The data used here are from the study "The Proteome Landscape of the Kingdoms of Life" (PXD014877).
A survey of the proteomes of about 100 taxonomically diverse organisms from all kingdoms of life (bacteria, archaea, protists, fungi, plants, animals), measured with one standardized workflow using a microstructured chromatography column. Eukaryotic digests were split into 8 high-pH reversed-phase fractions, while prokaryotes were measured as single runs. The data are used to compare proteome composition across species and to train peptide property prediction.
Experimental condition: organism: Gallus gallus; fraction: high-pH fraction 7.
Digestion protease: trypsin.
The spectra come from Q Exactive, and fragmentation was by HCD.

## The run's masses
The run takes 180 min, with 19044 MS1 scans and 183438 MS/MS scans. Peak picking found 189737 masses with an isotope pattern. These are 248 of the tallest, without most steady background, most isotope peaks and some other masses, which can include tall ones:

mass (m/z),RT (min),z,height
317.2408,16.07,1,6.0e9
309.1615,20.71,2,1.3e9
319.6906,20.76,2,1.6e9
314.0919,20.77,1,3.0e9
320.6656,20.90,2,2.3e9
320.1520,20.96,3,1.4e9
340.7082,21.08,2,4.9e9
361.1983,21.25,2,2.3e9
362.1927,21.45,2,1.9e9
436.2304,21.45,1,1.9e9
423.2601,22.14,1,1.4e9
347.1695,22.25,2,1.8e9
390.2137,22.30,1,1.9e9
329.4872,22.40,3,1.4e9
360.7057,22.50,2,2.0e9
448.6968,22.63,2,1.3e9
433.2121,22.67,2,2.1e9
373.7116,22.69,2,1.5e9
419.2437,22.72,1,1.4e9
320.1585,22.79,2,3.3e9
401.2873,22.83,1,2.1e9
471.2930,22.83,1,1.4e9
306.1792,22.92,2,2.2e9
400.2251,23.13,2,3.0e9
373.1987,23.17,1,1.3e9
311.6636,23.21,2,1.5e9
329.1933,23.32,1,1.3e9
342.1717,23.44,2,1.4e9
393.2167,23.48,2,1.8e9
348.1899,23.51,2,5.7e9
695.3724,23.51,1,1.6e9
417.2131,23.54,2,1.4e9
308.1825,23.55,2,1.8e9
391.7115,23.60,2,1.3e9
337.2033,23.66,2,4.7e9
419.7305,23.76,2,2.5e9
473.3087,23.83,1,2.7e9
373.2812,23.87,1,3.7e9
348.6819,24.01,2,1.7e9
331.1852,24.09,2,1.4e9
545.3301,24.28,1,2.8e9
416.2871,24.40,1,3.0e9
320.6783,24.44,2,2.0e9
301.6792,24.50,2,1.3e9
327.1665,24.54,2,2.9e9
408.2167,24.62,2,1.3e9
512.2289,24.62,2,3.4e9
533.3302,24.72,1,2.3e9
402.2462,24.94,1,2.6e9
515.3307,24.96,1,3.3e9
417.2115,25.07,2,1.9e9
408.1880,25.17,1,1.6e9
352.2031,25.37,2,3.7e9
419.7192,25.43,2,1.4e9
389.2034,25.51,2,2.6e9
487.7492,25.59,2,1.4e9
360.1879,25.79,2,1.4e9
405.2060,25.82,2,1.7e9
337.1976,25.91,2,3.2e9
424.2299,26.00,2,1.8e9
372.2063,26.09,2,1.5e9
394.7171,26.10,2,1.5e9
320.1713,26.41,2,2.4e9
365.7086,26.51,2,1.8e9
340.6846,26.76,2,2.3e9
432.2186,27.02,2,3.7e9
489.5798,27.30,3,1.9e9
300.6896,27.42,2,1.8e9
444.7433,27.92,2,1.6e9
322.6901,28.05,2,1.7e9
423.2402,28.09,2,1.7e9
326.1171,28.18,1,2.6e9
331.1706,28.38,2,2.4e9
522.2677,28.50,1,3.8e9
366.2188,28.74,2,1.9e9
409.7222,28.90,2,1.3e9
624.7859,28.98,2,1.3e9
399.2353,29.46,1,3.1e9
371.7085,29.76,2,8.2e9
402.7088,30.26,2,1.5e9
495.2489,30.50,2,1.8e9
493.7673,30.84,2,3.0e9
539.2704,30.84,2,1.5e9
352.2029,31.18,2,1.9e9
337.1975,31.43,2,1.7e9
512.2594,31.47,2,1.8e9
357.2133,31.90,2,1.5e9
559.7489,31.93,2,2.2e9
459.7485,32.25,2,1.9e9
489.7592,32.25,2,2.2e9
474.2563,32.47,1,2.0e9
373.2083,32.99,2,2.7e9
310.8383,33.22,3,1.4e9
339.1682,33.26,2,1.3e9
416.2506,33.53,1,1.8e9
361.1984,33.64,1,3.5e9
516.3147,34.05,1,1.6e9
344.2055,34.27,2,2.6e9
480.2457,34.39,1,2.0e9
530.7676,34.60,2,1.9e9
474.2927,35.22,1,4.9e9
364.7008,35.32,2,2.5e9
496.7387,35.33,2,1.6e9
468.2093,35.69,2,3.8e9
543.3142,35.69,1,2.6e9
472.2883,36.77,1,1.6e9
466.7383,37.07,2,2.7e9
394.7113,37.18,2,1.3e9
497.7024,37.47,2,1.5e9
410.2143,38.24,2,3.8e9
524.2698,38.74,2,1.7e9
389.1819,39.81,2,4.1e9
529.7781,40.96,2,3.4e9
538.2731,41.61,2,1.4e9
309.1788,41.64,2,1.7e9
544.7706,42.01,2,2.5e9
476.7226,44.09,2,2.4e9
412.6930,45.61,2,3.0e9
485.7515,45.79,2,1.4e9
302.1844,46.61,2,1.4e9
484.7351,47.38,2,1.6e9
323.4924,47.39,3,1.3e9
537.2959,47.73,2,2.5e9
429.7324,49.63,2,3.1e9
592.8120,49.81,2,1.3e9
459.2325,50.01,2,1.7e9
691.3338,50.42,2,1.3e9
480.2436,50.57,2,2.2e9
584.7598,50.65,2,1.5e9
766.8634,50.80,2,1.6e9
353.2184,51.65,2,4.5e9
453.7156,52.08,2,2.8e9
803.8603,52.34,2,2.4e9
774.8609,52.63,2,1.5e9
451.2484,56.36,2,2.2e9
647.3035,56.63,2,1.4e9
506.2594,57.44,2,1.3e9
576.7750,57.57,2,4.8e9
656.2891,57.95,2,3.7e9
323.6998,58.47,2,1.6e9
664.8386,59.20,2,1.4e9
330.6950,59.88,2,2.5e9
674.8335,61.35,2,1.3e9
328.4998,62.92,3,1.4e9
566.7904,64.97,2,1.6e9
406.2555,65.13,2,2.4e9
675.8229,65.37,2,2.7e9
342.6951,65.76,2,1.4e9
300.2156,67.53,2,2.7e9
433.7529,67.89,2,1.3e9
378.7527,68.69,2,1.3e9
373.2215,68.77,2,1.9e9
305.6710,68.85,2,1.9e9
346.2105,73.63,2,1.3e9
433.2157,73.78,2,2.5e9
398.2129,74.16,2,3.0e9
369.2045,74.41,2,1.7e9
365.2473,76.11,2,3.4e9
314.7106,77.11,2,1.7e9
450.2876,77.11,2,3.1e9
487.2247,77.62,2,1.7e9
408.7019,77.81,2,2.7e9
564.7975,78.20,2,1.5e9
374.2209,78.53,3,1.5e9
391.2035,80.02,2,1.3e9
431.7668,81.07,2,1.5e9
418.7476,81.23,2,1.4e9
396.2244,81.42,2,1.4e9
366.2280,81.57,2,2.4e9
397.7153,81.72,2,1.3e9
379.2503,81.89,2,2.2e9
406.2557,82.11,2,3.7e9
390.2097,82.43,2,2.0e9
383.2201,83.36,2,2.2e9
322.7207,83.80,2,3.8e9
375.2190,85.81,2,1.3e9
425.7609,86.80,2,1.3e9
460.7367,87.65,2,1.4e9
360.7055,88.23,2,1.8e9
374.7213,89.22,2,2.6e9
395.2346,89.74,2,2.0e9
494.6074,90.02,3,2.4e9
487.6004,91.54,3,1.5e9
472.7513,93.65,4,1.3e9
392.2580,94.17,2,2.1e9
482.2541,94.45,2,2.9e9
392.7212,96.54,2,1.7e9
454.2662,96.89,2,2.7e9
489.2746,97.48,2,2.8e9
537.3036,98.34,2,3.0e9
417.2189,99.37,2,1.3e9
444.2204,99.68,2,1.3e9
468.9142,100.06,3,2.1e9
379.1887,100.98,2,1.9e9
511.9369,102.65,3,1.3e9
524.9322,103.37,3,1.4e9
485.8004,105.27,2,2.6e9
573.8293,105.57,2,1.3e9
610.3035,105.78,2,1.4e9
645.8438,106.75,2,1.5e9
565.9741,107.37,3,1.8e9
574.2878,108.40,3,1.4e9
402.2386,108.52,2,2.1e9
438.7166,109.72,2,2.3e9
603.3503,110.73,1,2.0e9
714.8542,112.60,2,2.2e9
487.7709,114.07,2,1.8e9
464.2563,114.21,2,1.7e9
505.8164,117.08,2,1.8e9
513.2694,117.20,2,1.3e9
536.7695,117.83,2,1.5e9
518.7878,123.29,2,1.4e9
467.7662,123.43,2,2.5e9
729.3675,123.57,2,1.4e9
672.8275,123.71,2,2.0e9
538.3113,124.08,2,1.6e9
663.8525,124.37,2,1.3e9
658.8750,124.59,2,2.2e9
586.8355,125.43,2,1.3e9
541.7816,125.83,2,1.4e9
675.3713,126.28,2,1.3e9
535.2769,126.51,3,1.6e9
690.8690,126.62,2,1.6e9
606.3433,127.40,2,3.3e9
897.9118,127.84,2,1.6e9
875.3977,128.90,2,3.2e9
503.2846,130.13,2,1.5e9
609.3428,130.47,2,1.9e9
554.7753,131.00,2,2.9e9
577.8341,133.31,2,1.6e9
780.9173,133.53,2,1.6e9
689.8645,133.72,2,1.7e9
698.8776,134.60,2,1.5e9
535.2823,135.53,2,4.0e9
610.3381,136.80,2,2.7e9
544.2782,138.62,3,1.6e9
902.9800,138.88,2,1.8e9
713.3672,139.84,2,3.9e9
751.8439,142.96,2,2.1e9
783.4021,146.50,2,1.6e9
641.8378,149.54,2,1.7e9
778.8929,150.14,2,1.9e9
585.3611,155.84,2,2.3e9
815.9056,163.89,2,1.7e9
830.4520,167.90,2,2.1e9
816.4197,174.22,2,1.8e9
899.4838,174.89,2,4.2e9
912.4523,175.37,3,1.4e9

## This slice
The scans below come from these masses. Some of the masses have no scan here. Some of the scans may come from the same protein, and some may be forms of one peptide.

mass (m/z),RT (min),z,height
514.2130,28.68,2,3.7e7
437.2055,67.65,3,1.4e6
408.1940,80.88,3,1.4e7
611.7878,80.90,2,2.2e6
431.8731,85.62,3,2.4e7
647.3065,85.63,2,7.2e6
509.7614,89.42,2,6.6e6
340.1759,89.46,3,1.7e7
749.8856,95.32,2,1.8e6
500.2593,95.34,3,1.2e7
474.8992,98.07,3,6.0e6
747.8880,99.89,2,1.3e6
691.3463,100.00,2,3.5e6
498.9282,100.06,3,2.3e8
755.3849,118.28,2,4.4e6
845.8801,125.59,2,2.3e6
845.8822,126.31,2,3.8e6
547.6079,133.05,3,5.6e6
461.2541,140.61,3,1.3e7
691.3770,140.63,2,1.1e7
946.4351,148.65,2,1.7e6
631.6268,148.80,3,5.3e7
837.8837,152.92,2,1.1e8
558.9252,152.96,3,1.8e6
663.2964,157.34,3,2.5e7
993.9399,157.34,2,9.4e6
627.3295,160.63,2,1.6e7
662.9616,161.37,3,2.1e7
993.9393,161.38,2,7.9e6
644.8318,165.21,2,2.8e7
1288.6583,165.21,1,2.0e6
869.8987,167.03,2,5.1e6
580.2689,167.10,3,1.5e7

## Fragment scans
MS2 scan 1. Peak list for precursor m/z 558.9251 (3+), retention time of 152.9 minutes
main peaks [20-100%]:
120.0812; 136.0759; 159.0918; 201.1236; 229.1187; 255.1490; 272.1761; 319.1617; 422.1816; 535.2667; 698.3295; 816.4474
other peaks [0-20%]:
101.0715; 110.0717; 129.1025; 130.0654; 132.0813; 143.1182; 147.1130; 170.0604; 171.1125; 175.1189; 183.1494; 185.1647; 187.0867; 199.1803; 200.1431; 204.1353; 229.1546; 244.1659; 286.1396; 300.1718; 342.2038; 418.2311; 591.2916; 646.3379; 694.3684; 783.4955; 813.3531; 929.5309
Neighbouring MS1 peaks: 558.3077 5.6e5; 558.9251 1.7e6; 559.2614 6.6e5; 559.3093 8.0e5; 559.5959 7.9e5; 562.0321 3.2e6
Peptide call: AVQGMLDFDYIC[Carbamidomethyl]SR
Certainty: high
From: ATP-citrate synthase (RCJMB04_6f14, Q5F3V2)
What each peak is: 101.0715 is immonium Q, 120.0812 is immonium F, 136.0759 is immonium Y, 143.1182 is a_2, 171.1125 is b_2, 175.1189 is y_1, 422.1816 is y_3, 535.2667 is y_4, 698.3295 is y_5, 813.3531 is y_6

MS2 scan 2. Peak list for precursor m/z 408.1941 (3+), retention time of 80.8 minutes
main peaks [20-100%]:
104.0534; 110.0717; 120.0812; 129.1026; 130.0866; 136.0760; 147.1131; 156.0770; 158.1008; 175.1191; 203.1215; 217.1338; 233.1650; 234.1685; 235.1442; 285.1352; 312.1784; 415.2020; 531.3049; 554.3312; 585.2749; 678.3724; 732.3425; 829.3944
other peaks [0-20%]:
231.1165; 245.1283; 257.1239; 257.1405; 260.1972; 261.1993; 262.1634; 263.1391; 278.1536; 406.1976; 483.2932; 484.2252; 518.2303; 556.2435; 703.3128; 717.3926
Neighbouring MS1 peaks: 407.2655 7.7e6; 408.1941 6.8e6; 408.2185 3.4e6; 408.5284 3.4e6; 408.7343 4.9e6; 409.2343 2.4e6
Peptide call: MVYPFTGDHR
Certainty: very high
From: ATP-citrate synthase (RCJMB04_6f14, Q5F3V2)
What each peak is: 104.0534 is immonium M, 110.0717 is immonium H, 120.0812 is immonium F, 136.0760 is immonium Y, 175.1191 is y_1, 203.1215 is a_2, 217.1338 is PF-CO internal, 231.1165 is b_2, 235.1442 is VY-CO internal, 245.1283 is PF internal, 263.1391 is VY internal, 312.1784 is y_2, 406.1976 is y_7-H2O++, 415.2020 is y_7++, 484.2252 is y_4, 585.2749 is y_5, 732.3425 is y_6, 829.3944 is y_7

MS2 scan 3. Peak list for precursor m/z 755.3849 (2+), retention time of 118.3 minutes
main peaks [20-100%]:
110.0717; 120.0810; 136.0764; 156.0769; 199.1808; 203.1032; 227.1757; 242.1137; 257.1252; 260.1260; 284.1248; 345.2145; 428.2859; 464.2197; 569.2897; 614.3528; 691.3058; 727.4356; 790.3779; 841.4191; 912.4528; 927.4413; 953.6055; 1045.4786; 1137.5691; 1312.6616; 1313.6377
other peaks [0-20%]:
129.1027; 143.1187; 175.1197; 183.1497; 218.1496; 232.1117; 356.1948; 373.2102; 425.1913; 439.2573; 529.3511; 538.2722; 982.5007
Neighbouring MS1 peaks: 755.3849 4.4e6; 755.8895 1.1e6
Peptide call: TTGIPIHVFGTETH
Certainty: very high
From: ATP-citrate synthase (RCJMB04_6f14, Q5F3V2)
What each peak is: 110.0717 is immonium H, 120.0810 is immonium F, 156.0769 is y_1, 203.1032 is b_2, 242.1137 is b_3-H2O, 257.1252 is y_2, 260.1260 is b_3, 345.2145 is a_4, 373.2102 is b_4, 464.2197 is y_8++, 569.2897 is y_10++, 691.3058 is y_6, 790.3779 is y_7, 927.4413 is y_8, 1137.5691 is y_10

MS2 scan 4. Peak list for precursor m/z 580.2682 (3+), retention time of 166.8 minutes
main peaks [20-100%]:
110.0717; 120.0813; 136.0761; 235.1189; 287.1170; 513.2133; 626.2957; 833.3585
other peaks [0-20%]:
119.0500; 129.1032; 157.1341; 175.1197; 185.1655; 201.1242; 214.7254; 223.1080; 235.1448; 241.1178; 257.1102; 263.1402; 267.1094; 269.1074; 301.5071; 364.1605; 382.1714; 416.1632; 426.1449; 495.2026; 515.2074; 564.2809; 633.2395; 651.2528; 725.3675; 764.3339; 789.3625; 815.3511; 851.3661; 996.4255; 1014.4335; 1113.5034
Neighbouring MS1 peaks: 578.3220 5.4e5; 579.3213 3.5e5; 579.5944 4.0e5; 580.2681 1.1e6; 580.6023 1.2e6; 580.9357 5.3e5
Peptide call: HPWDDISYVLPEHM
Certainty: very high
From: ATP-citrate synthase (RCJMB04_6f14, Q5F3V2)
What each peak is: 110.0717 is immonium H, 136.0761 is immonium Y, 201.1242 is IS internal, 235.1189 is b_2, 235.1448 is YV-CO internal, 257.1102 is y_4++, 263.1402 is YV internal, 267.1094 is EH internal, 269.1074 is y_2-H2O, 287.1170 is y_2, 364.1605 is PEH internal, 416.1632 is y_3, 495.2026 is y_4-H2O, 513.2133 is y_4, 626.2957 is y_5, 633.2395 is b_5-H2O, 651.2528 is b_5, 725.3675 is y_6, 764.3339 is b_6, 833.3585 is b_7-H2O, 851.3661 is b_7, 996.4255 is b_8-H2O, 1014.4335 is b_8, 1113.5034 is b_9

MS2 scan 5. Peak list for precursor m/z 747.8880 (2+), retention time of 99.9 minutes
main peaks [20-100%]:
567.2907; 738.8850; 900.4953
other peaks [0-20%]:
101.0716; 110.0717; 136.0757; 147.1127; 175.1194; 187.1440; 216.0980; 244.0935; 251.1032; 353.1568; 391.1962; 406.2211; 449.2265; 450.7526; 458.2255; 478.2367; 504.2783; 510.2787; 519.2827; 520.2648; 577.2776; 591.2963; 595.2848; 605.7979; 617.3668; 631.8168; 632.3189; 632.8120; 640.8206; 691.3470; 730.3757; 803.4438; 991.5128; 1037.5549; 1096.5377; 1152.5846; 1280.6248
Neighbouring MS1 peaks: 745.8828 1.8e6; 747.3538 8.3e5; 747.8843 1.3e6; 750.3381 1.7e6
Peptide call: LTQDHPWLLSER
Certainty: very high
From: ATP-citrate synthase (RCJMB04_6f14, Q5F3V2)
What each peak is: 101.0716 is immonium Q, 110.0717 is immonium H, 175.1194 is y_1, 187.1440 is a_2, 216.0980 is QD-CO internal, 244.0935 is QD internal, 391.1962 is y_3, 450.7526 is y_7++, 458.2255 is b_4, 504.2783 is y_4, 510.2787 is y_8-H2O++, 519.2827 is y_8++, 567.2907 is a_5, 577.2776 is b_5-H2O, 595.2848 is b_5, 617.3668 is y_5, 631.8168 is y_10-H2O++, 632.3189 is y_10-NH3++, 640.8206 is y_10++, 691.3470 is y_11++, 738.8850 is p-H2O++, 803.4438 is y_6, 900.4953 is y_7, 991.5128 is b_8, 1037.5549 is y_8, 1152.5846 is y_9

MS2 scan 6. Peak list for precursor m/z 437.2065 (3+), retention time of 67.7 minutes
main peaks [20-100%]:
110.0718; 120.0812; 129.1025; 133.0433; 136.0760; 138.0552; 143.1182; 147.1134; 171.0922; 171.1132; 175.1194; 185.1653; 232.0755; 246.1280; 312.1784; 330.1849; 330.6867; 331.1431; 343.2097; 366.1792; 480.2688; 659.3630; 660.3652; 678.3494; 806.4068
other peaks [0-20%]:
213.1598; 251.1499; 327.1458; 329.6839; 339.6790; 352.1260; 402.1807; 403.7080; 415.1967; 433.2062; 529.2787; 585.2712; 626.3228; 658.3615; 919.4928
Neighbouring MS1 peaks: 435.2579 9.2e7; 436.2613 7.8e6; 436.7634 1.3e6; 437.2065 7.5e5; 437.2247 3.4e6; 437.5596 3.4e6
Peptide call: AM[Oxidation]VYPFTGDHR
Certainty: very low
From: ATP-citrate synthase (RCJMB04_6f14, Q5F3V2), if the peptide is right
What each peak is: 110.0718 is immonium H, 120.0812 is immonium F, 136.0760 is immonium Y, 175.1194 is y_1, 312.1784 is y_2, 415.1967 is y_7++, 585.2712 is y_5

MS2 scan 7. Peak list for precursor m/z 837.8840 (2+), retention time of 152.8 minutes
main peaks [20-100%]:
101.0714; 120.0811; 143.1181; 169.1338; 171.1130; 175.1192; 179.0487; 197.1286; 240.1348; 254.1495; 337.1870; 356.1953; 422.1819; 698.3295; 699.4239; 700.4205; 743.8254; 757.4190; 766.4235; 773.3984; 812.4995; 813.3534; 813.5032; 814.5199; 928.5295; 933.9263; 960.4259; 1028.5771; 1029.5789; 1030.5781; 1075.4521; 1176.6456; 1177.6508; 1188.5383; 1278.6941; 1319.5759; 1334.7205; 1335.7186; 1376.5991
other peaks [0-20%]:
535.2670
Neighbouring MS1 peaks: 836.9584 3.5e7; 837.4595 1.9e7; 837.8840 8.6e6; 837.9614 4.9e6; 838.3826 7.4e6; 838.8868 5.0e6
The same neutral mass as scan 1, in a different charge state and at about the same time. The peaks in common include that scan's b_2, y_1, y_3, y_4, y_5 and y_6.
Peptide call: AVQGMLDFDYIC[Carbamidomethyl]SR
Certainty: very high
From: ATP-citrate synthase (RCJMB04_6f14, Q5F3V2)
What each peak is: 101.0714 is immonium Q, 120.0811 is immonium F, 143.1181 is a_2, 171.1130 is b_2, 175.1192 is y_1, 356.1953 is b_4, 422.1819 is y_3, 535.2670 is y_4, 698.3295 is y_5, 743.8254 is y_12-H2O++, 813.3534 is y_6, 960.4259 is y_7, 1075.4521 is y_8, 1188.5383 is y_9, 1319.5759 is y_10, 1376.5991 is y_11

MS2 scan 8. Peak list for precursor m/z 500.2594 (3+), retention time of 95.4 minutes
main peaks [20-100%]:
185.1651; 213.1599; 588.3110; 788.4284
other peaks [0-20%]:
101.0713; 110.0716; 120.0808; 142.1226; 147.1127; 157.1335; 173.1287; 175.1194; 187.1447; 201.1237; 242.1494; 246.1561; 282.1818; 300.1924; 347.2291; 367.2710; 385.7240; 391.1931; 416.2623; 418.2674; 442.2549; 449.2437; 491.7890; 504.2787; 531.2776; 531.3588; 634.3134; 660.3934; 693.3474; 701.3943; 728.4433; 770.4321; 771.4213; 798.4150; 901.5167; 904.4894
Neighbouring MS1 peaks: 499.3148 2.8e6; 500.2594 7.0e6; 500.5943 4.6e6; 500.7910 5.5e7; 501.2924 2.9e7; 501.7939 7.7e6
Peptide call: LTQDHPW[Trp->Kynurenin]LLSER
Certainty: low
From: ATP-citrate synthase (RCJMB04_6f14, Q5F3V2), if the peptide is right
What each peak is: 101.0713 is immonium Q, 110.0716 is immonium H, 175.1194 is y_1, 187.1447 is a_2, 391.1931 is y_3, 504.2787 is y_4, 634.3134 is y_10-NH3++, 693.3474 is y_11++, 904.4894 is y_7

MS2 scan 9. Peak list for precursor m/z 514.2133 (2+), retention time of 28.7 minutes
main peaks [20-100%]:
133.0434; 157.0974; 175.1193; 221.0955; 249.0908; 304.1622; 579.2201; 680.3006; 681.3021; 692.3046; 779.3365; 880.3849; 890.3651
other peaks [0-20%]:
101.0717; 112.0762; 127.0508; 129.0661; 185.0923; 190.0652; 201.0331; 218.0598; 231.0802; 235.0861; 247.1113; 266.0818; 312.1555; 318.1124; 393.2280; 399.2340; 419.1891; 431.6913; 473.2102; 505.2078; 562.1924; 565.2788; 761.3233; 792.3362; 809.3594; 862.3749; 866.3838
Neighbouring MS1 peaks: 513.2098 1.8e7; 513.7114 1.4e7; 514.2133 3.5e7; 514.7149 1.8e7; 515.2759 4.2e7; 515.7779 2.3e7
Peptide call: M[Oxidation]TSIC[Carbamidomethyl]DER
Certainty: very high
From: ATP-citrate synthase (RCJMB04_6f14, Q5F3V2) (or a close relative)
What each peak is: 133.0434 is immonium C(cam), 175.1193 is y_1, 185.0923 is b_2-CH4SO, 221.0955 is a_2, 231.0802 is b_2-H2O, 249.0908 is b_2, 304.1622 is y_2, 318.1124 is b_3-H2O, 419.1891 is y_3, 431.6913 is y_7-H2O++, 505.2078 is p-H2O++, 562.1924 is y_4-NH3, 579.2201 is y_4, 692.3046 is y_5, 761.3233 is y_6-H2O, 779.3365 is y_6, 862.3749 is y_7-H2O, 880.3849 is y_7

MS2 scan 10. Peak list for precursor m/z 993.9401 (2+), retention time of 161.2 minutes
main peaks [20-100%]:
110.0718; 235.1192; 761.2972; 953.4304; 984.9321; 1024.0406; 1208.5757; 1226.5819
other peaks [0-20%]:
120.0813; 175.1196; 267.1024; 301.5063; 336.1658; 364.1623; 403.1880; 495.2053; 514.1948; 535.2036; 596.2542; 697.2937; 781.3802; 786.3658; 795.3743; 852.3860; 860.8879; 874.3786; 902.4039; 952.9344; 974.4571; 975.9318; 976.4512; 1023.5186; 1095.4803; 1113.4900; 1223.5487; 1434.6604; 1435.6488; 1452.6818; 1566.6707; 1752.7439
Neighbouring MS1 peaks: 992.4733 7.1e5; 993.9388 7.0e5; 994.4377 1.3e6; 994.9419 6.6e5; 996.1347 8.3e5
Against scan 4, the neutral mass is about 248.08 Da heavier. Shared peaks include scan 4's b_2 and b_9. Shifted by that mass: that scan's y_2 to 535.2036 (y_4 here), y_4 to 761.2972 (y_6 here), y_5 to 874.3786 (y_7 here).
Peptide call: HPWDDISYVLPEHMTM[Oxidation]
Certainty: high
Other contenders: HPWDDISYVLPEHM[Oxidation]TM (very low)
From: ATP-citrate synthase (RCJMB04_6f14, Q5F3V2)
What each peak is (top candidate): 110.0718 is immonium H, 235.1192 is b_2, 267.1024 is y_2, 364.1623 is PEH internal, 403.1880 is b_3-H2O, 495.2053 is PEHM internal, 514.1948 is PWDD internal, 535.2036 is y_4, 596.2542 is PEHMT internal, 697.2937 is y_6-CH4SO, 761.2972 is y_6, 786.3658 is b_13-H2O++, 795.3743 is b_13++, 860.8879 is b_14++, 874.3786 is y_7, 902.4039 is b_15-H2O++, 984.9321 is p-H2O++, 1095.4803 is b_9-H2O, 1113.4900 is b_9, 1208.5757 is b_10-H2O, 1223.5487 is y_10, 1226.5819 is b_10, 1434.6604 is b_12-H2O, 1452.6818 is b_12, 1566.6707 is y_13, 1752.7439 is y_14

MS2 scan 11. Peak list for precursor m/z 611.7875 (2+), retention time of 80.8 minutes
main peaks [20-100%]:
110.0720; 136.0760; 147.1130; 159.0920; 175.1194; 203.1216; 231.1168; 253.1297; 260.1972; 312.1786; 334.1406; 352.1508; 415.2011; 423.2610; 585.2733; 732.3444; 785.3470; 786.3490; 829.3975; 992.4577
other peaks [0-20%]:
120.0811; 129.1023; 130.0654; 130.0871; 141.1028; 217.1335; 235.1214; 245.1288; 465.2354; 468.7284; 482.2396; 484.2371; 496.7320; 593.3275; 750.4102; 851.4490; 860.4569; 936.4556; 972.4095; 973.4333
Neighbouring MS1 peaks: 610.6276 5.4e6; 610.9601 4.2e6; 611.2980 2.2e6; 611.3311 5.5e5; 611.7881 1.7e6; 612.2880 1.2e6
The same neutral mass as scan 2, at another charge and at about the same time. Shared peaks include scan 2's b_2, y_1, y_2, y_5, y_6, y_7 and y_7++.
Peptide call: MVYPFTGDHR
Certainty: very high
From: ATP-citrate synthase (RCJMB04_6f14, Q5F3V2)
What each peak is: 110.0720 is immonium H, 120.0811 is immonium F, 136.0760 is immonium Y, 175.1194 is y_1, 203.1216 is a_2, 217.1335 is PF-CO internal, 231.1168 is b_2, 245.1288 is PF internal, 312.1786 is y_2, 415.2011 is y_7++, 496.7320 is y_8++, 585.2733 is y_5, 732.3444 is y_6, 829.3975 is y_7, 992.4577 is y_8

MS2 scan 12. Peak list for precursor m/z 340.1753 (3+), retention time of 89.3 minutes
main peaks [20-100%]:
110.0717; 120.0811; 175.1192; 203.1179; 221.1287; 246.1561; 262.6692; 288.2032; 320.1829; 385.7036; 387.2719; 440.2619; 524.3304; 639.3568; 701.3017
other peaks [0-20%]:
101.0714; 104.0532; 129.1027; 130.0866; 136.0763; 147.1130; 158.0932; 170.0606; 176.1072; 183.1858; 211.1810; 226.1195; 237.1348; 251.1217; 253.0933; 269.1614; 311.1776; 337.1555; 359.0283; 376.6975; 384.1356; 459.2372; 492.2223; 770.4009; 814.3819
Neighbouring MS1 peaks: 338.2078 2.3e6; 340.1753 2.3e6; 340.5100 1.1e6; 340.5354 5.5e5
Peptide call: TFMDHVLR
Certainty: very high
From: ATP-citrate synthase (RCJMB04_6f14, Q5F3V2)
What each peak is: 104.0532 is immonium M, 110.0717 is immonium H, 120.0811 is immonium F, 158.0932 is y_1-NH3, 175.1192 is y_1, 221.1287 is a_2, 237.1348 is HV internal, 253.0933 is DH internal, 262.6692 is y_4++, 288.2032 is y_2, 311.1776 is y_5-H2O++, 320.1829 is y_5++, 376.6975 is y_6-H2O++, 384.1356 is MDH internal, 385.7036 is y_6++, 387.2719 is y_3, 459.2372 is y_7++, 524.3304 is y_4, 639.3568 is y_5, 770.4009 is y_6

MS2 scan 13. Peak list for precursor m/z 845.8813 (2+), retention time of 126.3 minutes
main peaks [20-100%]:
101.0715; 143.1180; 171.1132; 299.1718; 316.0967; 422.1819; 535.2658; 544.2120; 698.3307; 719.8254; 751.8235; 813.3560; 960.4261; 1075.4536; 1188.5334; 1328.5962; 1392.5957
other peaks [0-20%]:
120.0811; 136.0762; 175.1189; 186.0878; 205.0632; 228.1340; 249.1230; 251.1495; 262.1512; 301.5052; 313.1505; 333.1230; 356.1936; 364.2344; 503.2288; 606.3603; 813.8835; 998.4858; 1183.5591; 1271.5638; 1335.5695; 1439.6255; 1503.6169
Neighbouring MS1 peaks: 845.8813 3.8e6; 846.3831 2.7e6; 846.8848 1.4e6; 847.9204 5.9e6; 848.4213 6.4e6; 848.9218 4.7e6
Compared with scan 1, the neutral mass is about 15.99 Da heavier. Shared peaks include that scan's b_2, y_1, y_3, y_4, y_5 and y_6.
Peptide call: AVQGM[Oxidation]LDFDYIC[Carbamidomethyl]SR
Certainty: very high
From: ATP-citrate synthase (RCJMB04_6f14, Q5F3V2)
What each peak is: 101.0715 is immonium Q, 120.0811 is immonium F, 136.0762 is immonium Y, 143.1180 is a_2, 171.1132 is b_2, 175.1189 is y_1, 186.0878 is QG internal, 205.0632 is GM[Oxidation] internal, 228.1340 is VQ internal, 262.1512 is y_2, 299.1718 is b_3, 333.1230 is QGM[Oxidation] internal, 356.1936 is b_4, 422.1819 is y_3, 503.2288 is b_5, 535.2658 is y_4, 698.3307 is y_5, 751.8235 is y_12-H2O++, 813.3560 is y_6, 813.8835 is p-CH4SO++, 960.4261 is y_7, 1075.4536 is y_8, 1188.5334 is y_9, 1328.5962 is y_11-CH4SO, 1335.5695 is y_10, 1392.5957 is y_11, 1503.6169 is y_12-NH3

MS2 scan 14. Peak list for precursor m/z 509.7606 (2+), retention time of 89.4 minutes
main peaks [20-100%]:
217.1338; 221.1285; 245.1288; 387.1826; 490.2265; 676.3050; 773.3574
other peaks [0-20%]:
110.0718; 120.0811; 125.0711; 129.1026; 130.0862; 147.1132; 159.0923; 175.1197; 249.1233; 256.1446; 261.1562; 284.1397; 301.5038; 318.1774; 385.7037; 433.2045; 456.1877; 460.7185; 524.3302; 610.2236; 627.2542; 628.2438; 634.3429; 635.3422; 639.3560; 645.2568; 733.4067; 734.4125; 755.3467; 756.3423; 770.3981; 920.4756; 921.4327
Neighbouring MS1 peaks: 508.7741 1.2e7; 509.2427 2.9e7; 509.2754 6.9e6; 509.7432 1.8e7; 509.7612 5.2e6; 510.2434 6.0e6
The same neutral mass as scan 12, in a different charge state and at about the same time. Recurring here: that scan's y_1, y_4, y_5, y_6 and y_6++.
Peptide call: TFMDHVLR
Certainty: moderate
From: ATP-citrate synthase (RCJMB04_6f14, Q5F3V2), if the peptide is right
What each peak is: 110.0718 is immonium H, 120.0811 is immonium F, 175.1197 is y_1, 221.1285 is a_2, 249.1233 is b_2, 385.7037 is y_6++, 524.3302 is y_4, 639.3560 is y_5, 770.3981 is y_6

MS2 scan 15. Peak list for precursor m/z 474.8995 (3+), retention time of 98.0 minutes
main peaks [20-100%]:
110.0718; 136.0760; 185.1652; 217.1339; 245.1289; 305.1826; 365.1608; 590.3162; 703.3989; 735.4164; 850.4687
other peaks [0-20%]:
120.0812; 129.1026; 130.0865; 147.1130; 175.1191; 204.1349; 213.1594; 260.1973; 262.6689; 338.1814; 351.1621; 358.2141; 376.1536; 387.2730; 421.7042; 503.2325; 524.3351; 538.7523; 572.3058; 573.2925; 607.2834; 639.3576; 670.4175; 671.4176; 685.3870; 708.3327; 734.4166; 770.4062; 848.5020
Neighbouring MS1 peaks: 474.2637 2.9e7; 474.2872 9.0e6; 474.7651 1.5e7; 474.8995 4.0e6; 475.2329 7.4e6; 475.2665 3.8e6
Against scan 12, the neutral mass is about 404.17 Da heavier. Shared peaks include that scan's y_1, y_3, y_4, y_4++, y_5 and y_6.
Peptide call: YPGSTFMDHVLR
Certainty: moderate
Other contenders: FPGSTFM[Oxidation]DHVLR (very low)
From: ATP-citrate synthase (RCJMB04_6f14, Q5F3V2), if the peptide is right
What each peak is (top candidate): 110.0718 is immonium H, 120.0812 is immonium F, 136.0760 is immonium Y, 175.1191 is y_1, 262.6689 is y_4++, 387.2730 is y_3, 524.3351 is y_4, 639.3576 is y_5, 770.4062 is y_6

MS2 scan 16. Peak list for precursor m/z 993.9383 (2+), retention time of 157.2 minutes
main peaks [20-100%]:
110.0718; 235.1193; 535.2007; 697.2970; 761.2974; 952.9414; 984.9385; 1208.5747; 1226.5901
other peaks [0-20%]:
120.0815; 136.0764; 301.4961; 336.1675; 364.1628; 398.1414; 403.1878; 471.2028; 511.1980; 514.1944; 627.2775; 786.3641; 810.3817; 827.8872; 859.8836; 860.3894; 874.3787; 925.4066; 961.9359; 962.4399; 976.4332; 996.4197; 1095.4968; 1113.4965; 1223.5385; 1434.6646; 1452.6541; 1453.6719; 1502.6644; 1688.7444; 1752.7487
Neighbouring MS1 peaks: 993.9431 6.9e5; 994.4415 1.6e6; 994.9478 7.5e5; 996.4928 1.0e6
Same precursor as scan 10, but 4 min earlier. A modification may sit on another residue here, which would move the fragments between the two sites. Recurring here: scan 10's b_9, b_10, b_12, y_4, y_6, y_7, y_10 and y_14.
Peptide call: HPWDDISYVLPEHM[Oxidation]TM
Certainty: moderate
Other contenders: HPWDDISYVLPEHMTM[Oxidation] (very low)
From: ATP-citrate synthase (RCJMB04_6f14, Q5F3V2)
What each peak is (top candidate): 110.0718 is immonium H, 136.0764 is immonium Y, 235.1193 is b_2, 364.1628 is PEH internal, 398.1414 is y_3, 403.1878 is b_3-H2O, 471.2028 is y_4-CH4SO, 511.1980 is PEHM[Oxidation] internal, 514.1944 is PWDD internal, 535.2007 is y_4, 627.2775 is PWDDI internal, 697.2970 is y_6-CH4SO, 761.2974 is y_6, 786.3641 is b_13-H2O++, 810.3817 is y_7-CH4SO, 859.8836 is b_14-H2O++, 860.3894 is b_14-H2O++ isotope, 874.3787 is y_7, 925.4066 is y_15++, 961.9359 is p-CH4SO++, 962.4399 is p-CH4SO++ isotope, 984.9385 is p-H2O++, 996.4197 is b_8-H2O, 1095.4968 is b_9-H2O, 1113.4965 is b_9, 1208.5747 is b_10-H2O, 1223.5385 is y_10, 1226.5901 is b_10, 1434.6646 is b_12-H2O, 1452.6541 is b_12, 1752.7487 is y_14

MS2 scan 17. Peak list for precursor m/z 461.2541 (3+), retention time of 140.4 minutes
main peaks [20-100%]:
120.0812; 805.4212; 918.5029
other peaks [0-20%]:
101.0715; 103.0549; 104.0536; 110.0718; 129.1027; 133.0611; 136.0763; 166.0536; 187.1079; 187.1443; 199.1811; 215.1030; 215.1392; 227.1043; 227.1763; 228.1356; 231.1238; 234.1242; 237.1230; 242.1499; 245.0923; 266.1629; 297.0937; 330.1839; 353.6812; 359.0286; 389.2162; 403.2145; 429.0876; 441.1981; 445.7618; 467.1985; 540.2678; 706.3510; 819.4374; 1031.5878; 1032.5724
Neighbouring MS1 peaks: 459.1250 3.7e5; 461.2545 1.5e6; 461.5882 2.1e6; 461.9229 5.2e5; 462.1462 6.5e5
Peptide call: KHPEVDVLINFA
Certainty: very high
From: ATP-citrate synthase (RCJMB04_6f14, Q5F3V2)
What each peak is: 110.0718 is immonium H, 120.0812 is immonium F, 187.1079 is VD-CO internal, 199.1811 is LI-CO internal, 215.1030 is VD internal, 227.1043 is PE internal, 227.1763 is LI internal, 228.1356 is IN internal, 237.1230 is y_2, 266.1629 is b_2, 353.6812 is b_6++, 403.2145 is b_7++, 441.1981 is PEVD internal, 540.2678 is PEVDV internal, 706.3510 is b_6, 805.4212 is b_7, 918.5029 is b_8, 1031.5878 is b_9

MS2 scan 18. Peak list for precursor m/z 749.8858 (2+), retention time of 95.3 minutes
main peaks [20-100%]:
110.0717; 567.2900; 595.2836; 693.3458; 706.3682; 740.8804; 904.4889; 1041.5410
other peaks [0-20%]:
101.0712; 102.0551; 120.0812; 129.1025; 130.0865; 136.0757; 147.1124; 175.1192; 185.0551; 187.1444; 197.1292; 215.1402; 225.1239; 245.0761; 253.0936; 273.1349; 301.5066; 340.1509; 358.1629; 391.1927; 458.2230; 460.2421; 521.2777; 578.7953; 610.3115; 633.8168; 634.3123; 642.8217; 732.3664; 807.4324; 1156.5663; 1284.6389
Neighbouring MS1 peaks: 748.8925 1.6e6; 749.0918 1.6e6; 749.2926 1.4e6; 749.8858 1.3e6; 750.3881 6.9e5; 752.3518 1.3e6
Compared with scan 5, this peptide measures about 4.00 Da heavier. The peaks in common include that scan's b_4, b_5, y_1 and y_3. Moved by the same mass, divided by the ion's charge: that scan's y_6 to 807.4324, y_7 to 904.4889, y_8 to 1041.5410, y_8++ to 521.2777, y_9 to 1156.5663.
Peptide call: LTQDHPW[Trp->Kynurenin]LLSER
Certainty: high
From: ATP-citrate synthase (RCJMB04_6f14, Q5F3V2)
What each peak is: 101.0712 is immonium Q, 102.0551 is immonium E, 110.0717 is immonium H, 175.1192 is y_1, 187.1444 is a_2, 197.1292 is b_2-H2O, 215.1402 is b_2, 253.0936 is DH internal, 391.1927 is y_3, 458.2230 is b_4, 521.2777 is y_8++, 567.2900 is a_5, 578.7953 is y_9++, 595.2836 is b_5, 633.8168 is y_10-H2O++, 634.3123 is y_10-NH3++, 642.8217 is y_10++, 693.3458 is y_11++, 740.8804 is p-H2O++, 807.4324 is y_6, 904.4889 is y_7, 1041.5410 is y_8, 1156.5663 is y_9, 1284.6389 is y_10

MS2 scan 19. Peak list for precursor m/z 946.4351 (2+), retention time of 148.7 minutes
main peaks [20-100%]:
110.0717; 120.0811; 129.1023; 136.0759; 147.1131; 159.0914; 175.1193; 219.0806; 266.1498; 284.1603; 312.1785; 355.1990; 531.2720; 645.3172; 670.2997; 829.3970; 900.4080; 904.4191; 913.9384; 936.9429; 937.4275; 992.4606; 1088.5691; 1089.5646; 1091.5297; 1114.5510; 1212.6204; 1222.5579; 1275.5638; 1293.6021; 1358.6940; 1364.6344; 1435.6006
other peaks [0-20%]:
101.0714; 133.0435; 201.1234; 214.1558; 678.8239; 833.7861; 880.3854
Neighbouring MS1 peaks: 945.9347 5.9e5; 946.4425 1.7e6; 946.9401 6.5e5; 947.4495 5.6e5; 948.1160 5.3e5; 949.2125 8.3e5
Compared with scan 2, this peptide measures about 669.30 Da heavier. The peaks in common include that scan's y_1, y_2 and y_7. Moved by the same mass: that scan's b_2 to 900.4080 (b_9 here).
Peptide call: DEPSVAAMVYPFTGDHR
Certainty: very high
From: ATP-citrate synthase (RCJMB04_6f14, Q5F3V2)
What each peak is: 110.0717 is immonium H, 120.0811 is immonium F, 136.0759 is immonium Y, 175.1193 is y_1, 266.1498 is PSV-H2O internal, 284.1603 is PSV internal, 312.1785 is y_2, 355.1990 is PSVA internal, 670.2997 is b_7, 829.3970 is y_7, 900.4080 is b_9, 937.4275 is p-H2O++, 992.4606 is y_8, 1091.5297 is y_9, 1222.5579 is y_10, 1293.6021 is y_11, 1364.6344 is y_12

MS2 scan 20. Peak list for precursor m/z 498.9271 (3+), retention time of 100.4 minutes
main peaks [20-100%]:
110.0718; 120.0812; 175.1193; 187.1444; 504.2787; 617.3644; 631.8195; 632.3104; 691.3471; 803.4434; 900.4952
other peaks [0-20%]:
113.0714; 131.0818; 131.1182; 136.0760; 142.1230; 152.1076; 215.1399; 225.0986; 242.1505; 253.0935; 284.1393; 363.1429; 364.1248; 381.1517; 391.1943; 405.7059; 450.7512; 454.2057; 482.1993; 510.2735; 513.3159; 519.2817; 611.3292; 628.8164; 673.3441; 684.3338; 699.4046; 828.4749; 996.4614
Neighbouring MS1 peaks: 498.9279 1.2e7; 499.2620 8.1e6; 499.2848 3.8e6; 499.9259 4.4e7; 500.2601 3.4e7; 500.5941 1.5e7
Same neutral mass as scan 5, in a different charge state. Shared peaks include that scan's y_3, y_4, y_5, y_6, y_7, y_7++, y_8++ and y_11++.
Peptide call: LTQDHPWLLSER
Certainty: very high
From: ATP-citrate synthase (RCJMB04_6f14, Q5F3V2)
What each peak is: 110.0718 is immonium H, 175.1193 is y_1, 187.1444 is a_2, 215.1399 is b_2, 225.0986 is DH-CO internal, 253.0935 is DH internal, 284.1393 is PW internal, 381.1517 is QDH internal, 391.1943 is y_3, 450.7512 is y_7++, 482.1993 is TQDH internal, 504.2787 is y_4, 510.2735 is y_8-H2O++, 519.2817 is y_8++, 617.3644 is y_5, 631.8195 is y_10-H2O++, 632.3104 is y_10-NH3++, 691.3471 is y_11++, 803.4434 is y_6, 900.4952 is y_7

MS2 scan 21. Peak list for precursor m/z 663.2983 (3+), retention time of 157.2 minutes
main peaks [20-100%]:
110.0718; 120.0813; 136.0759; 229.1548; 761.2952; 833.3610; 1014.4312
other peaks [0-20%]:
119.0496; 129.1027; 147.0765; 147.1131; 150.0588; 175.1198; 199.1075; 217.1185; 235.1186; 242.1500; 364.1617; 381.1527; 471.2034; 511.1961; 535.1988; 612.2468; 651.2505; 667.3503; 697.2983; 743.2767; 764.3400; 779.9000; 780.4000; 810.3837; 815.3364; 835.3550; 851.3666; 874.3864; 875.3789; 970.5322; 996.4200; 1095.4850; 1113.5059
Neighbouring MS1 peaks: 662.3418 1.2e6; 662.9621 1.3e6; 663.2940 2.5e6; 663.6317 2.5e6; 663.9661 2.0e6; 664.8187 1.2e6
Peptide call: HPWDDISYVLPEHM[Oxidation]TM at M+1
Certainty: high
Other contenders: HPWDDISYVLPEHMTM[Oxidation] at M+1 (very low)
From: ATP-citrate synthase (RCJMB04_6f14, Q5F3V2)
What each peak is (top candidate): 110.0718 is immonium H, 136.0759 is immonium Y, 150.0588 is y_1, 235.1186 is b_2, 364.1617 is PEH internal, 381.1527 is y_6++, 471.2034 is y_4-CH4SO, 511.1961 is PEHM[Oxidation] internal, 535.1988 is y_4, 612.2468 is PEHM[Oxidation]T internal, 651.2505 is b_5, 697.2983 is y_6-CH4SO, 743.2767 is y_6-H2O, 761.2952 is y_6, 764.3400 is b_6, 810.3837 is y_7-CH4SO, 833.3610 is b_7-H2O, 851.3666 is b_7, 874.3864 is y_7, 996.4200 is b_8-H2O, 1014.4312 is b_8, 1095.4850 is b_9-H2O, 1113.5059 is b_9

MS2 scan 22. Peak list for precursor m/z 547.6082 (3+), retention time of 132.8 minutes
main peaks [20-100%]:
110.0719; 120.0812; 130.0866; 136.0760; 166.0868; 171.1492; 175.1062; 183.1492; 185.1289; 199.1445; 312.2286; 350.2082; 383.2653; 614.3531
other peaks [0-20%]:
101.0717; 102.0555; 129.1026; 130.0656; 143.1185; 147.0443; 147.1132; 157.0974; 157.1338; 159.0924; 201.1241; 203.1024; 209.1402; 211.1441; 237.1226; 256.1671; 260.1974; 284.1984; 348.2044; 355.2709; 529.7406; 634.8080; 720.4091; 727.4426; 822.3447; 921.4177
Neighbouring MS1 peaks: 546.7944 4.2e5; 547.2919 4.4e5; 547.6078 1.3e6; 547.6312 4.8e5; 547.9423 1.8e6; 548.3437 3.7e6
Relative to scan 3, the neutral mass is about 131.05 Da heavier. Shared peaks include scan 3's b_2. Moved by the same mass, divided by the ion's charge: that scan's y_6 to 822.3447 (y_7 here), y_7 to 921.4177 (y_8 here), y_8++ to 529.7406 (y_9++ here), y_10++ to 634.8080 (y_11++ here).
Peptide call: TTGIPIHVFGTETHM
Certainty: high
From: ATP-citrate synthase (RCJMB04_6f14, Q5F3V2)
What each peak is: 102.0555 is immonium E, 110.0719 is immonium H, 120.0812 is immonium F, 175.1062 is a_2, 203.1024 is b_2, 348.2044 is PIH internal, 529.7406 is y_9++, 634.8080 is y_11++, 720.4091 is b_7, 822.3447 is y_7, 921.4177 is y_8

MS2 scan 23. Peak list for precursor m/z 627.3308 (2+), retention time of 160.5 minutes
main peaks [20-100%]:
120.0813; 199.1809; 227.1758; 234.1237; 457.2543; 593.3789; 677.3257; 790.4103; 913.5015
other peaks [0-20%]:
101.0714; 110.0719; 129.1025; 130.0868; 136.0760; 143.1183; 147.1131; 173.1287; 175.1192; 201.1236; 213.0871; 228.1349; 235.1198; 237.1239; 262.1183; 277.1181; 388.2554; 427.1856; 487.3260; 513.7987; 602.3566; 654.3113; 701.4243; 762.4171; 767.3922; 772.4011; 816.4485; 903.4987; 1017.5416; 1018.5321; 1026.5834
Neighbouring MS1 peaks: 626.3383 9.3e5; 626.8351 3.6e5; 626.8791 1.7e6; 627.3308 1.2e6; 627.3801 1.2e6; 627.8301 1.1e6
Relative to scan 17, this peptide measures about 128.09 Da lighter. The peaks in common include scan 17's y_2. Shifted by that mass: scan 17's b_7 to 677.3257 (b_6 here), b_8 to 790.4103 (b_7 here), b_9 to 903.4987 (b_8 here).
Peptide call: HPEVDVLINFA
Certainty: very high
From: ATP-citrate synthase (RCJMB04_6f14, Q5F3V2)
What each peak is: 110.0719 is immonium H, 120.0813 is immonium F, 235.1198 is b_2, 237.1239 is y_2, 677.3257 is b_6, 762.4171 is a_7, 772.4011 is b_7-H2O, 790.4103 is b_7, 903.4987 is b_8, 1017.5416 is b_9

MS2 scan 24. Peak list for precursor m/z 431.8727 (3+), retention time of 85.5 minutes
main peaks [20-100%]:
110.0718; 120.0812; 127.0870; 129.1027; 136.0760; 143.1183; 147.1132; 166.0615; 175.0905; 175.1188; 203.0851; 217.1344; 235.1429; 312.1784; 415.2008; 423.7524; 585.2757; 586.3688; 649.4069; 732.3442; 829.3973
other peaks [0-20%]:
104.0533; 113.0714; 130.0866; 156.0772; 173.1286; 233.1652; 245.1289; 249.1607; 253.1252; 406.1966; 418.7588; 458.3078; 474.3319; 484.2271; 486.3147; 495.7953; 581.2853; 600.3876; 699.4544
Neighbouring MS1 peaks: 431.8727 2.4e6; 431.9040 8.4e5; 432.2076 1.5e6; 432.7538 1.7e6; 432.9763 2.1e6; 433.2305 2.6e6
Against scan 2, this peptide measures about 71.04 Da heavier. Shared peaks include that scan's y_1, y_2, y_4, y_5, y_6, y_7 and y_7++.
Peptide call: AMVYPFTGDHR
Certainty: very high
From: ATP-citrate synthase (RCJMB04_6f14, Q5F3V2)
What each peak is: 104.0533 is immonium M, 110.0718 is immonium H, 120.0812 is immonium F, 136.0760 is immonium Y, 175.0905 is a_2, 175.1188 is y_1, 203.0851 is b_2, 217.1344 is PF-CO internal, 245.1289 is PF internal, 312.1784 is y_2, 406.1966 is y_7-H2O++, 415.2008 is y_7++, 484.2271 is y_4, 585.2757 is y_5, 732.3442 is y_6, 829.3973 is y_7

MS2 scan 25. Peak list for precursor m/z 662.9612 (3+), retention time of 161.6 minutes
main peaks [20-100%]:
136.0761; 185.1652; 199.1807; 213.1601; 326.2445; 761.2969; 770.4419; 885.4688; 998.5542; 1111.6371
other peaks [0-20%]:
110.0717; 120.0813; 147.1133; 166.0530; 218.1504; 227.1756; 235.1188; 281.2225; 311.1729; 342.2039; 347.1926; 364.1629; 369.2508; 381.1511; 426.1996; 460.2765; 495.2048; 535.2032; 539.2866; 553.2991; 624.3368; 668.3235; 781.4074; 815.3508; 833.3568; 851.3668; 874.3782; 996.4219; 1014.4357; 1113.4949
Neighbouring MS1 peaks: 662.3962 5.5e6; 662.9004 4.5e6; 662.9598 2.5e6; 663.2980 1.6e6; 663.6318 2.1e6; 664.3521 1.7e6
Same neutral mass as scan 10, at another charge and at about the same time. Shared peaks include scan 10's b_2, b_9, y_4, y_6 and y_7.
Peptide call: HPWDDISYVLPEHMTM[Oxidation]
Certainty: low
Other contenders: HPWDDISYVLPEHM[Oxidation]TM (low)
From: ATP-citrate synthase (RCJMB04_6f14, Q5F3V2)
What each peak is (top candidate): 110.0717 is immonium H, 136.0761 is immonium Y, 166.0530 is y_1, 235.1188 is b_2, 381.1511 is y_6++, 535.2032 is y_4, 761.2969 is y_6, 833.3568 is b_7-H2O, 851.3668 is b_7, 874.3782 is y_7, 996.4219 is b_8-H2O, 1014.4357 is b_8, 1113.4949 is b_9
Probable second peptide in the scan: VLLIDPNVLEAK, 2+, precursor 662.40. Ions: 147.1133 is y_1, 213.1601 is b_2, 218.1504 is y_2, 326.2445 is b_3, 347.1926 is y_3, 460.2765 is y_4, 770.4419 is y_7, 885.4688 is y_8, 998.5542 is y_9, 1111.6371 is y_10

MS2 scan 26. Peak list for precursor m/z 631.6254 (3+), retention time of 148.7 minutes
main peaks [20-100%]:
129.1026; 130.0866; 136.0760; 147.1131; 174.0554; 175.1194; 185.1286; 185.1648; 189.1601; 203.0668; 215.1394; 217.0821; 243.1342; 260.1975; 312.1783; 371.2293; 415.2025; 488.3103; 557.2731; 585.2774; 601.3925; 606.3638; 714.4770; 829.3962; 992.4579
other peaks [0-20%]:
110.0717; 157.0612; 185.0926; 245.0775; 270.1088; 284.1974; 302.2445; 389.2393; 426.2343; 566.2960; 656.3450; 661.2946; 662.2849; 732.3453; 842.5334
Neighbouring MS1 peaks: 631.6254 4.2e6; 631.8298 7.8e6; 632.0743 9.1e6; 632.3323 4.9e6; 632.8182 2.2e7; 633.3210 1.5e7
Peptide call: DEPSVAAMVYPFTGDHR at M+1
Certainty: high
From: ATP-citrate synthase (RCJMB04_6f14, Q5F3V2)
What each peak is: 110.0717 is immonium H, 136.0760 is immonium Y, 175.1194 is y_1, 217.0821 is a_2, 245.0775 is b_2, 312.1783 is y_2, 415.2025 is y_7++, 426.2343 is PSVAA internal, 557.2731 is PSVAAM internal, 585.2774 is y_5, 732.3453 is y_6, 829.3962 is y_7, 992.4579 is y_8

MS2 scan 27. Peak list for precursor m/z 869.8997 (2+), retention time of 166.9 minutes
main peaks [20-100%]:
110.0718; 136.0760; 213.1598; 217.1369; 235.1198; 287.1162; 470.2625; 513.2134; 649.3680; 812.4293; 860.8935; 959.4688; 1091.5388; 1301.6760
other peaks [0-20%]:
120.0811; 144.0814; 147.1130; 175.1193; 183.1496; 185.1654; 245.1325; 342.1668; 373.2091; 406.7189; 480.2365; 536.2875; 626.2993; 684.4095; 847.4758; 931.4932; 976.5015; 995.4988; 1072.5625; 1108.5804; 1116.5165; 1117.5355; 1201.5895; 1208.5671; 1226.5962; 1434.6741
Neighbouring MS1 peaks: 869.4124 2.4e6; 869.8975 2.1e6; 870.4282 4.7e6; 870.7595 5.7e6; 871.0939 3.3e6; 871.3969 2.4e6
The same neutral mass as scan 4, at another charge and at about the same time. Recurring here: that scan's b_2, y_2, y_4 and y_5.
Peptide call: HPWDDISYVLPEHM
Certainty: moderate
From: ATP-citrate synthase (RCJMB04_6f14, Q5F3V2), if the peptide is right
What each peak is: 110.0718 is immonium H, 136.0760 is immonium Y, 235.1198 is b_2, 287.1162 is y_2, 513.2134 is y_4, 626.2993 is y_5, 860.8935 is p-H2O++, 1208.5671 is b_10-H2O, 1226.5962 is b_10, 1434.6741 is b_12-H2O

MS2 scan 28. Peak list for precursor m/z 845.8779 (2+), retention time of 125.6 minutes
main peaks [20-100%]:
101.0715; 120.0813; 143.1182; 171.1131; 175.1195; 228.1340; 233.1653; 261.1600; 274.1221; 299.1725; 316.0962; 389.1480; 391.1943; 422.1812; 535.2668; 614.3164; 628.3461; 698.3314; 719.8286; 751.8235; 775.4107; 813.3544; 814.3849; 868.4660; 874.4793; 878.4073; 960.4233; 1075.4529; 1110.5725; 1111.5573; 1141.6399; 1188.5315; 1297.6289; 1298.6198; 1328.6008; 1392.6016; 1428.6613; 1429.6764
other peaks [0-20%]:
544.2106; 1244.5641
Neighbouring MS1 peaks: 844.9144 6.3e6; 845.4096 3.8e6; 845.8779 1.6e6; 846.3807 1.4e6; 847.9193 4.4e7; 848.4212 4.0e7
The same precursor as scan 13. Recurring here: that scan's y_3, y_4, y_5, y_6, y_7, y_8, y_9 and y_11.
Peptide call: AVQGM[Oxidation]LDFDYIC[Carbamidomethyl]SR
Certainty: very high
From: ATP-citrate synthase (RCJMB04_6f14, Q5F3V2)
What each peak is: 101.0715 is immonium Q, 120.0813 is immonium F, 143.1182 is a_2, 171.1131 is b_2, 175.1195 is y_1, 228.1340 is VQ internal, 274.1221 is IC[Carbamidomethyl] internal, 299.1725 is b_3, 422.1812 is y_3, 535.2668 is y_4, 698.3314 is y_5, 751.8235 is y_12-H2O++, 813.3544 is y_6, 878.4073 is b_8, 960.4233 is y_7, 1075.4529 is y_8, 1188.5315 is y_9, 1328.6008 is y_11-CH4SO, 1392.6016 is y_11

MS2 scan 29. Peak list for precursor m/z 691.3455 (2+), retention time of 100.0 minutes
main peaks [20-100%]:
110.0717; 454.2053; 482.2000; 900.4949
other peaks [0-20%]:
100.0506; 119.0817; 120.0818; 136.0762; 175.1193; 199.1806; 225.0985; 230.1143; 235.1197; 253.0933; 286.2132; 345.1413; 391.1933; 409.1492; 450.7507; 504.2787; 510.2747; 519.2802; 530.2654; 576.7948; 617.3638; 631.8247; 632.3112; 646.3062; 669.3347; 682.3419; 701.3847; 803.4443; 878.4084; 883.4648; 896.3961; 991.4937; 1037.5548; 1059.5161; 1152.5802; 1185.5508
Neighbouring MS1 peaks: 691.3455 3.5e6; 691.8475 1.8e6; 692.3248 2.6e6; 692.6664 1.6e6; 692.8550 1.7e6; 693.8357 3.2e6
Relative to scan 20, this peptide measures about 113.08 Da lighter. Recurring here: scan 20's y_1, y_3, y_4, y_5, y_6, y_7, y_7++ and y_8++.
Peptide call: TQDHPWLLSER
Certainty: very high
From: ATP-citrate synthase (RCJMB04_6f14, Q5F3V2)
What each peak is: 110.0717 is immonium H, 175.1193 is y_1, 225.0985 is DH-CO internal, 230.1143 is b_2, 235.1197 is HP internal, 253.0933 is DH internal, 345.1413 is b_3, 391.1933 is y_3, 450.7507 is y_7++, 454.2053 is a_4, 482.2000 is b_4, 504.2787 is y_4, 510.2747 is y_8-H2O++, 519.2802 is y_8++, 576.7948 is y_9++, 617.3638 is y_5, 631.8247 is y_10-H2O++, 632.3112 is y_10-NH3++, 682.3419 is p-H2O++, 803.4443 is y_6, 883.4648 is y_7-NH3, 900.4949 is y_7, 991.4937 is b_8, 1037.5548 is y_8, 1152.5802 is y_9

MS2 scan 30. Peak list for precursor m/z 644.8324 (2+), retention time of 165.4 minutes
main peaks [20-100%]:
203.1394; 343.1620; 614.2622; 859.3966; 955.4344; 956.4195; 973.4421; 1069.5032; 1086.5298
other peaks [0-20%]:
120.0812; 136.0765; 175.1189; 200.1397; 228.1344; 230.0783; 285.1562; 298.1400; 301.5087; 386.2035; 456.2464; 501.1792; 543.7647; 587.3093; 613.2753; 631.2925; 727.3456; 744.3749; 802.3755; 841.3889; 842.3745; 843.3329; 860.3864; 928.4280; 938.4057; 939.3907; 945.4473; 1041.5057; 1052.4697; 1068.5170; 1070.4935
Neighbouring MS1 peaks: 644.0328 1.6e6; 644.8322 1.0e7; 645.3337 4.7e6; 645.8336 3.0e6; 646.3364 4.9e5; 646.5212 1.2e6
Peptide call: IGNTGGMLDNILA
Certainty: very high
From: ATP-citrate synthase (RCJMB04_6f14, Q5F3V2)
What each peak is: 200.1397 is NI-CO internal, 203.1394 is y_2, 228.1344 is NI internal, 230.0783 is DN internal, 285.1562 is b_3, 343.1620 is LDN internal, 386.2035 is b_4, 456.2464 is LDNI internal, 613.2753 is b_7-H2O, 614.2622 is b_7-NH3, 631.2925 is b_7, 727.3456 is b_8-NH3, 744.3749 is b_8, 841.3889 is b_9-H2O, 842.3745 is b_9-NH3, 859.3966 is b_9, 945.4473 is a_10, 955.4344 is b_10-H2O, 956.4195 is b_10-NH3, 973.4421 is b_10, 1068.5170 is b_11-H2O, 1069.5032 is b_11-NH3, 1086.5298 is b_11

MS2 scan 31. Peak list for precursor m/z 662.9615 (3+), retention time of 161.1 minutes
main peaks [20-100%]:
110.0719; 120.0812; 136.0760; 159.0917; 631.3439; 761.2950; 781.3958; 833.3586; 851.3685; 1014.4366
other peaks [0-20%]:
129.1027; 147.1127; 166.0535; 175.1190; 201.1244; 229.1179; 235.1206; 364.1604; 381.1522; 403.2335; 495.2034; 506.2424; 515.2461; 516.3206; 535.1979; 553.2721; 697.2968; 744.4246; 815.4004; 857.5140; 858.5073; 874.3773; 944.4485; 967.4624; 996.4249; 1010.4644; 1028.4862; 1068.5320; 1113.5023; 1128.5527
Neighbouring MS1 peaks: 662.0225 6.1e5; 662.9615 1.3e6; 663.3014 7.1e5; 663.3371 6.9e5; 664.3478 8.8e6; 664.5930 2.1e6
Same neutral mass as scan 10, in a different charge state and at about the same time. The peaks in common include that scan's b_2, b_9, y_4, y_6 and y_7.
Peptide call: HPWDDISYVLPEHMTM[Oxidation]
Certainty: moderate
Other contenders: HPWDDISYVLPEHM[Oxidation]TM (very low)
From: ATP-citrate synthase (RCJMB04_6f14, Q5F3V2)
What each peak is (top candidate): 110.0719 is immonium H, 136.0760 is immonium Y, 159.0917 is immonium W, 166.0535 is y_1, 201.1244 is IS internal, 229.1179 is DI internal, 235.1206 is b_2, 364.1604 is PEH internal, 381.1522 is y_6++, 495.2034 is PEHM internal, 535.1979 is y_4, 697.2968 is y_6-CH4SO, 761.2950 is y_6, 833.3586 is b_7-H2O, 851.3685 is b_7, 874.3773 is y_7, 996.4249 is b_8-H2O, 1014.4366 is b_8, 1113.5023 is b_9

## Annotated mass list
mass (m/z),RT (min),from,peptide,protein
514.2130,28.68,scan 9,M[Oxidation]TSIC[Carbamidomethyl]DER,ATP-citrate synthase (Q5F3V2) (or a close relative)
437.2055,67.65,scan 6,AM[Oxidation]VYPFTGDHR (only a guess),"ATP-citrate synthase (Q5F3V2), if the peptide is right"
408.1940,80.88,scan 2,MVYPFTGDHR,ATP-citrate synthase (Q5F3V2)
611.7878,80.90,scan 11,MVYPFTGDHR,ATP-citrate synthase (Q5F3V2)
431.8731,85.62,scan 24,AMVYPFTGDHR,ATP-citrate synthase (Q5F3V2)
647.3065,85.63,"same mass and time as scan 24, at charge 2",AMVYPFTGDHR,ATP-citrate synthase (Q5F3V2)
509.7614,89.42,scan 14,TFMDHVLR (uncertain),"ATP-citrate synthase (Q5F3V2), if the peptide is right"
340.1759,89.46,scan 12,TFMDHVLR,ATP-citrate synthase (Q5F3V2)
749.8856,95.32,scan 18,LTQDHPW[Trp->Kynurenin]LLSER,ATP-citrate synthase (Q5F3V2)
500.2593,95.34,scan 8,LTQDHPW[Trp->Kynurenin]LLSER (only a guess),"ATP-citrate synthase (Q5F3V2), if the peptide is right"
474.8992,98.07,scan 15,YPGSTFMDHVLR (uncertain),"ATP-citrate synthase (Q5F3V2), if the peptide is right"
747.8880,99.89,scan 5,LTQDHPWLLSER,ATP-citrate synthase (Q5F3V2)
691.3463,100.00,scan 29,TQDHPWLLSER,ATP-citrate synthase (Q5F3V2)
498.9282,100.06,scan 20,LTQDHPWLLSER,ATP-citrate synthase (Q5F3V2)
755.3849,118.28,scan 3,TTGIPIHVFGTETH,ATP-citrate synthase (Q5F3V2)
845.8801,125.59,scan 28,AVQGM[Oxidation]LDFDYIC[Carbamidomethyl]SR,ATP-citrate synthase (Q5F3V2)
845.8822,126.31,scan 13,AVQGM[Oxidation]LDFDYIC[Carbamidomethyl]SR,ATP-citrate synthase (Q5F3V2)
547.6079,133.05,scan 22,TTGIPIHVFGTETHM,ATP-citrate synthase (Q5F3V2)
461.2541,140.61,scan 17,KHPEVDVLINFA,ATP-citrate synthase (Q5F3V2)
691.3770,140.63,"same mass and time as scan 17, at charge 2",KHPEVDVLINFA,ATP-citrate synthase (Q5F3V2)
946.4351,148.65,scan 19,DEPSVAAMVYPFTGDHR,ATP-citrate synthase (Q5F3V2)
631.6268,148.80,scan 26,DEPSVAAMVYPFTGDHR at M+1,ATP-citrate synthase (Q5F3V2)
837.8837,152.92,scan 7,AVQGMLDFDYIC[Carbamidomethyl]SR,ATP-citrate synthase (Q5F3V2)
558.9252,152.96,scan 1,AVQGMLDFDYIC[Carbamidomethyl]SR,ATP-citrate synthase (Q5F3V2)
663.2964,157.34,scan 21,HPWDDISYVLPEHM[Oxidation]TM at M+1 (site uncertain),ATP-citrate synthase (Q5F3V2)
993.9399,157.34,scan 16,HPWDDISYVLPEHM[Oxidation]TM (site uncertain),ATP-citrate synthase (Q5F3V2)
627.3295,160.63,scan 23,HPEVDVLINFA,ATP-citrate synthase (Q5F3V2)
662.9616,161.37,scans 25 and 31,HPWDDISYVLPEHMTM[Oxidation] (site uncertain),ATP-citrate synthase (Q5F3V2)
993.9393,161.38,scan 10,HPWDDISYVLPEHMTM[Oxidation] (site uncertain),ATP-citrate synthase (Q5F3V2)
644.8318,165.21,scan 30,IGNTGGMLDNILA,ATP-citrate synthase (Q5F3V2)
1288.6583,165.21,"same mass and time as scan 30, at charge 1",IGNTGGMLDNILA,ATP-citrate synthase (Q5F3V2)
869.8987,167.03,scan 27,HPWDDISYVLPEHM (uncertain),"ATP-citrate synthase (Q5F3V2), if the peptide is right"
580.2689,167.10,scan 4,HPWDDISYVLPEHM,ATP-citrate synthase (Q5F3V2)

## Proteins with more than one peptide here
- Scans 1, 2, 3, 4, 5, 7, 9, 10, 11, 12, 13, 16, 17, 18, 19, 20, 21, 22, 23, 24, 25, 26, 28, 29, 30 and 31: 15 peptides of ATP-citrate synthase (RCJMB04_6f14, Q5F3V2). These scans cover residues 43-54, 397-411, 508-538, 562-573, 636-648, 696-703, 841-848 and 1086-1101 of its 1101 residues. 1 of the peptides could also come from a close relative. Scans 6, 8, 14, 15 and 27 may belong here too.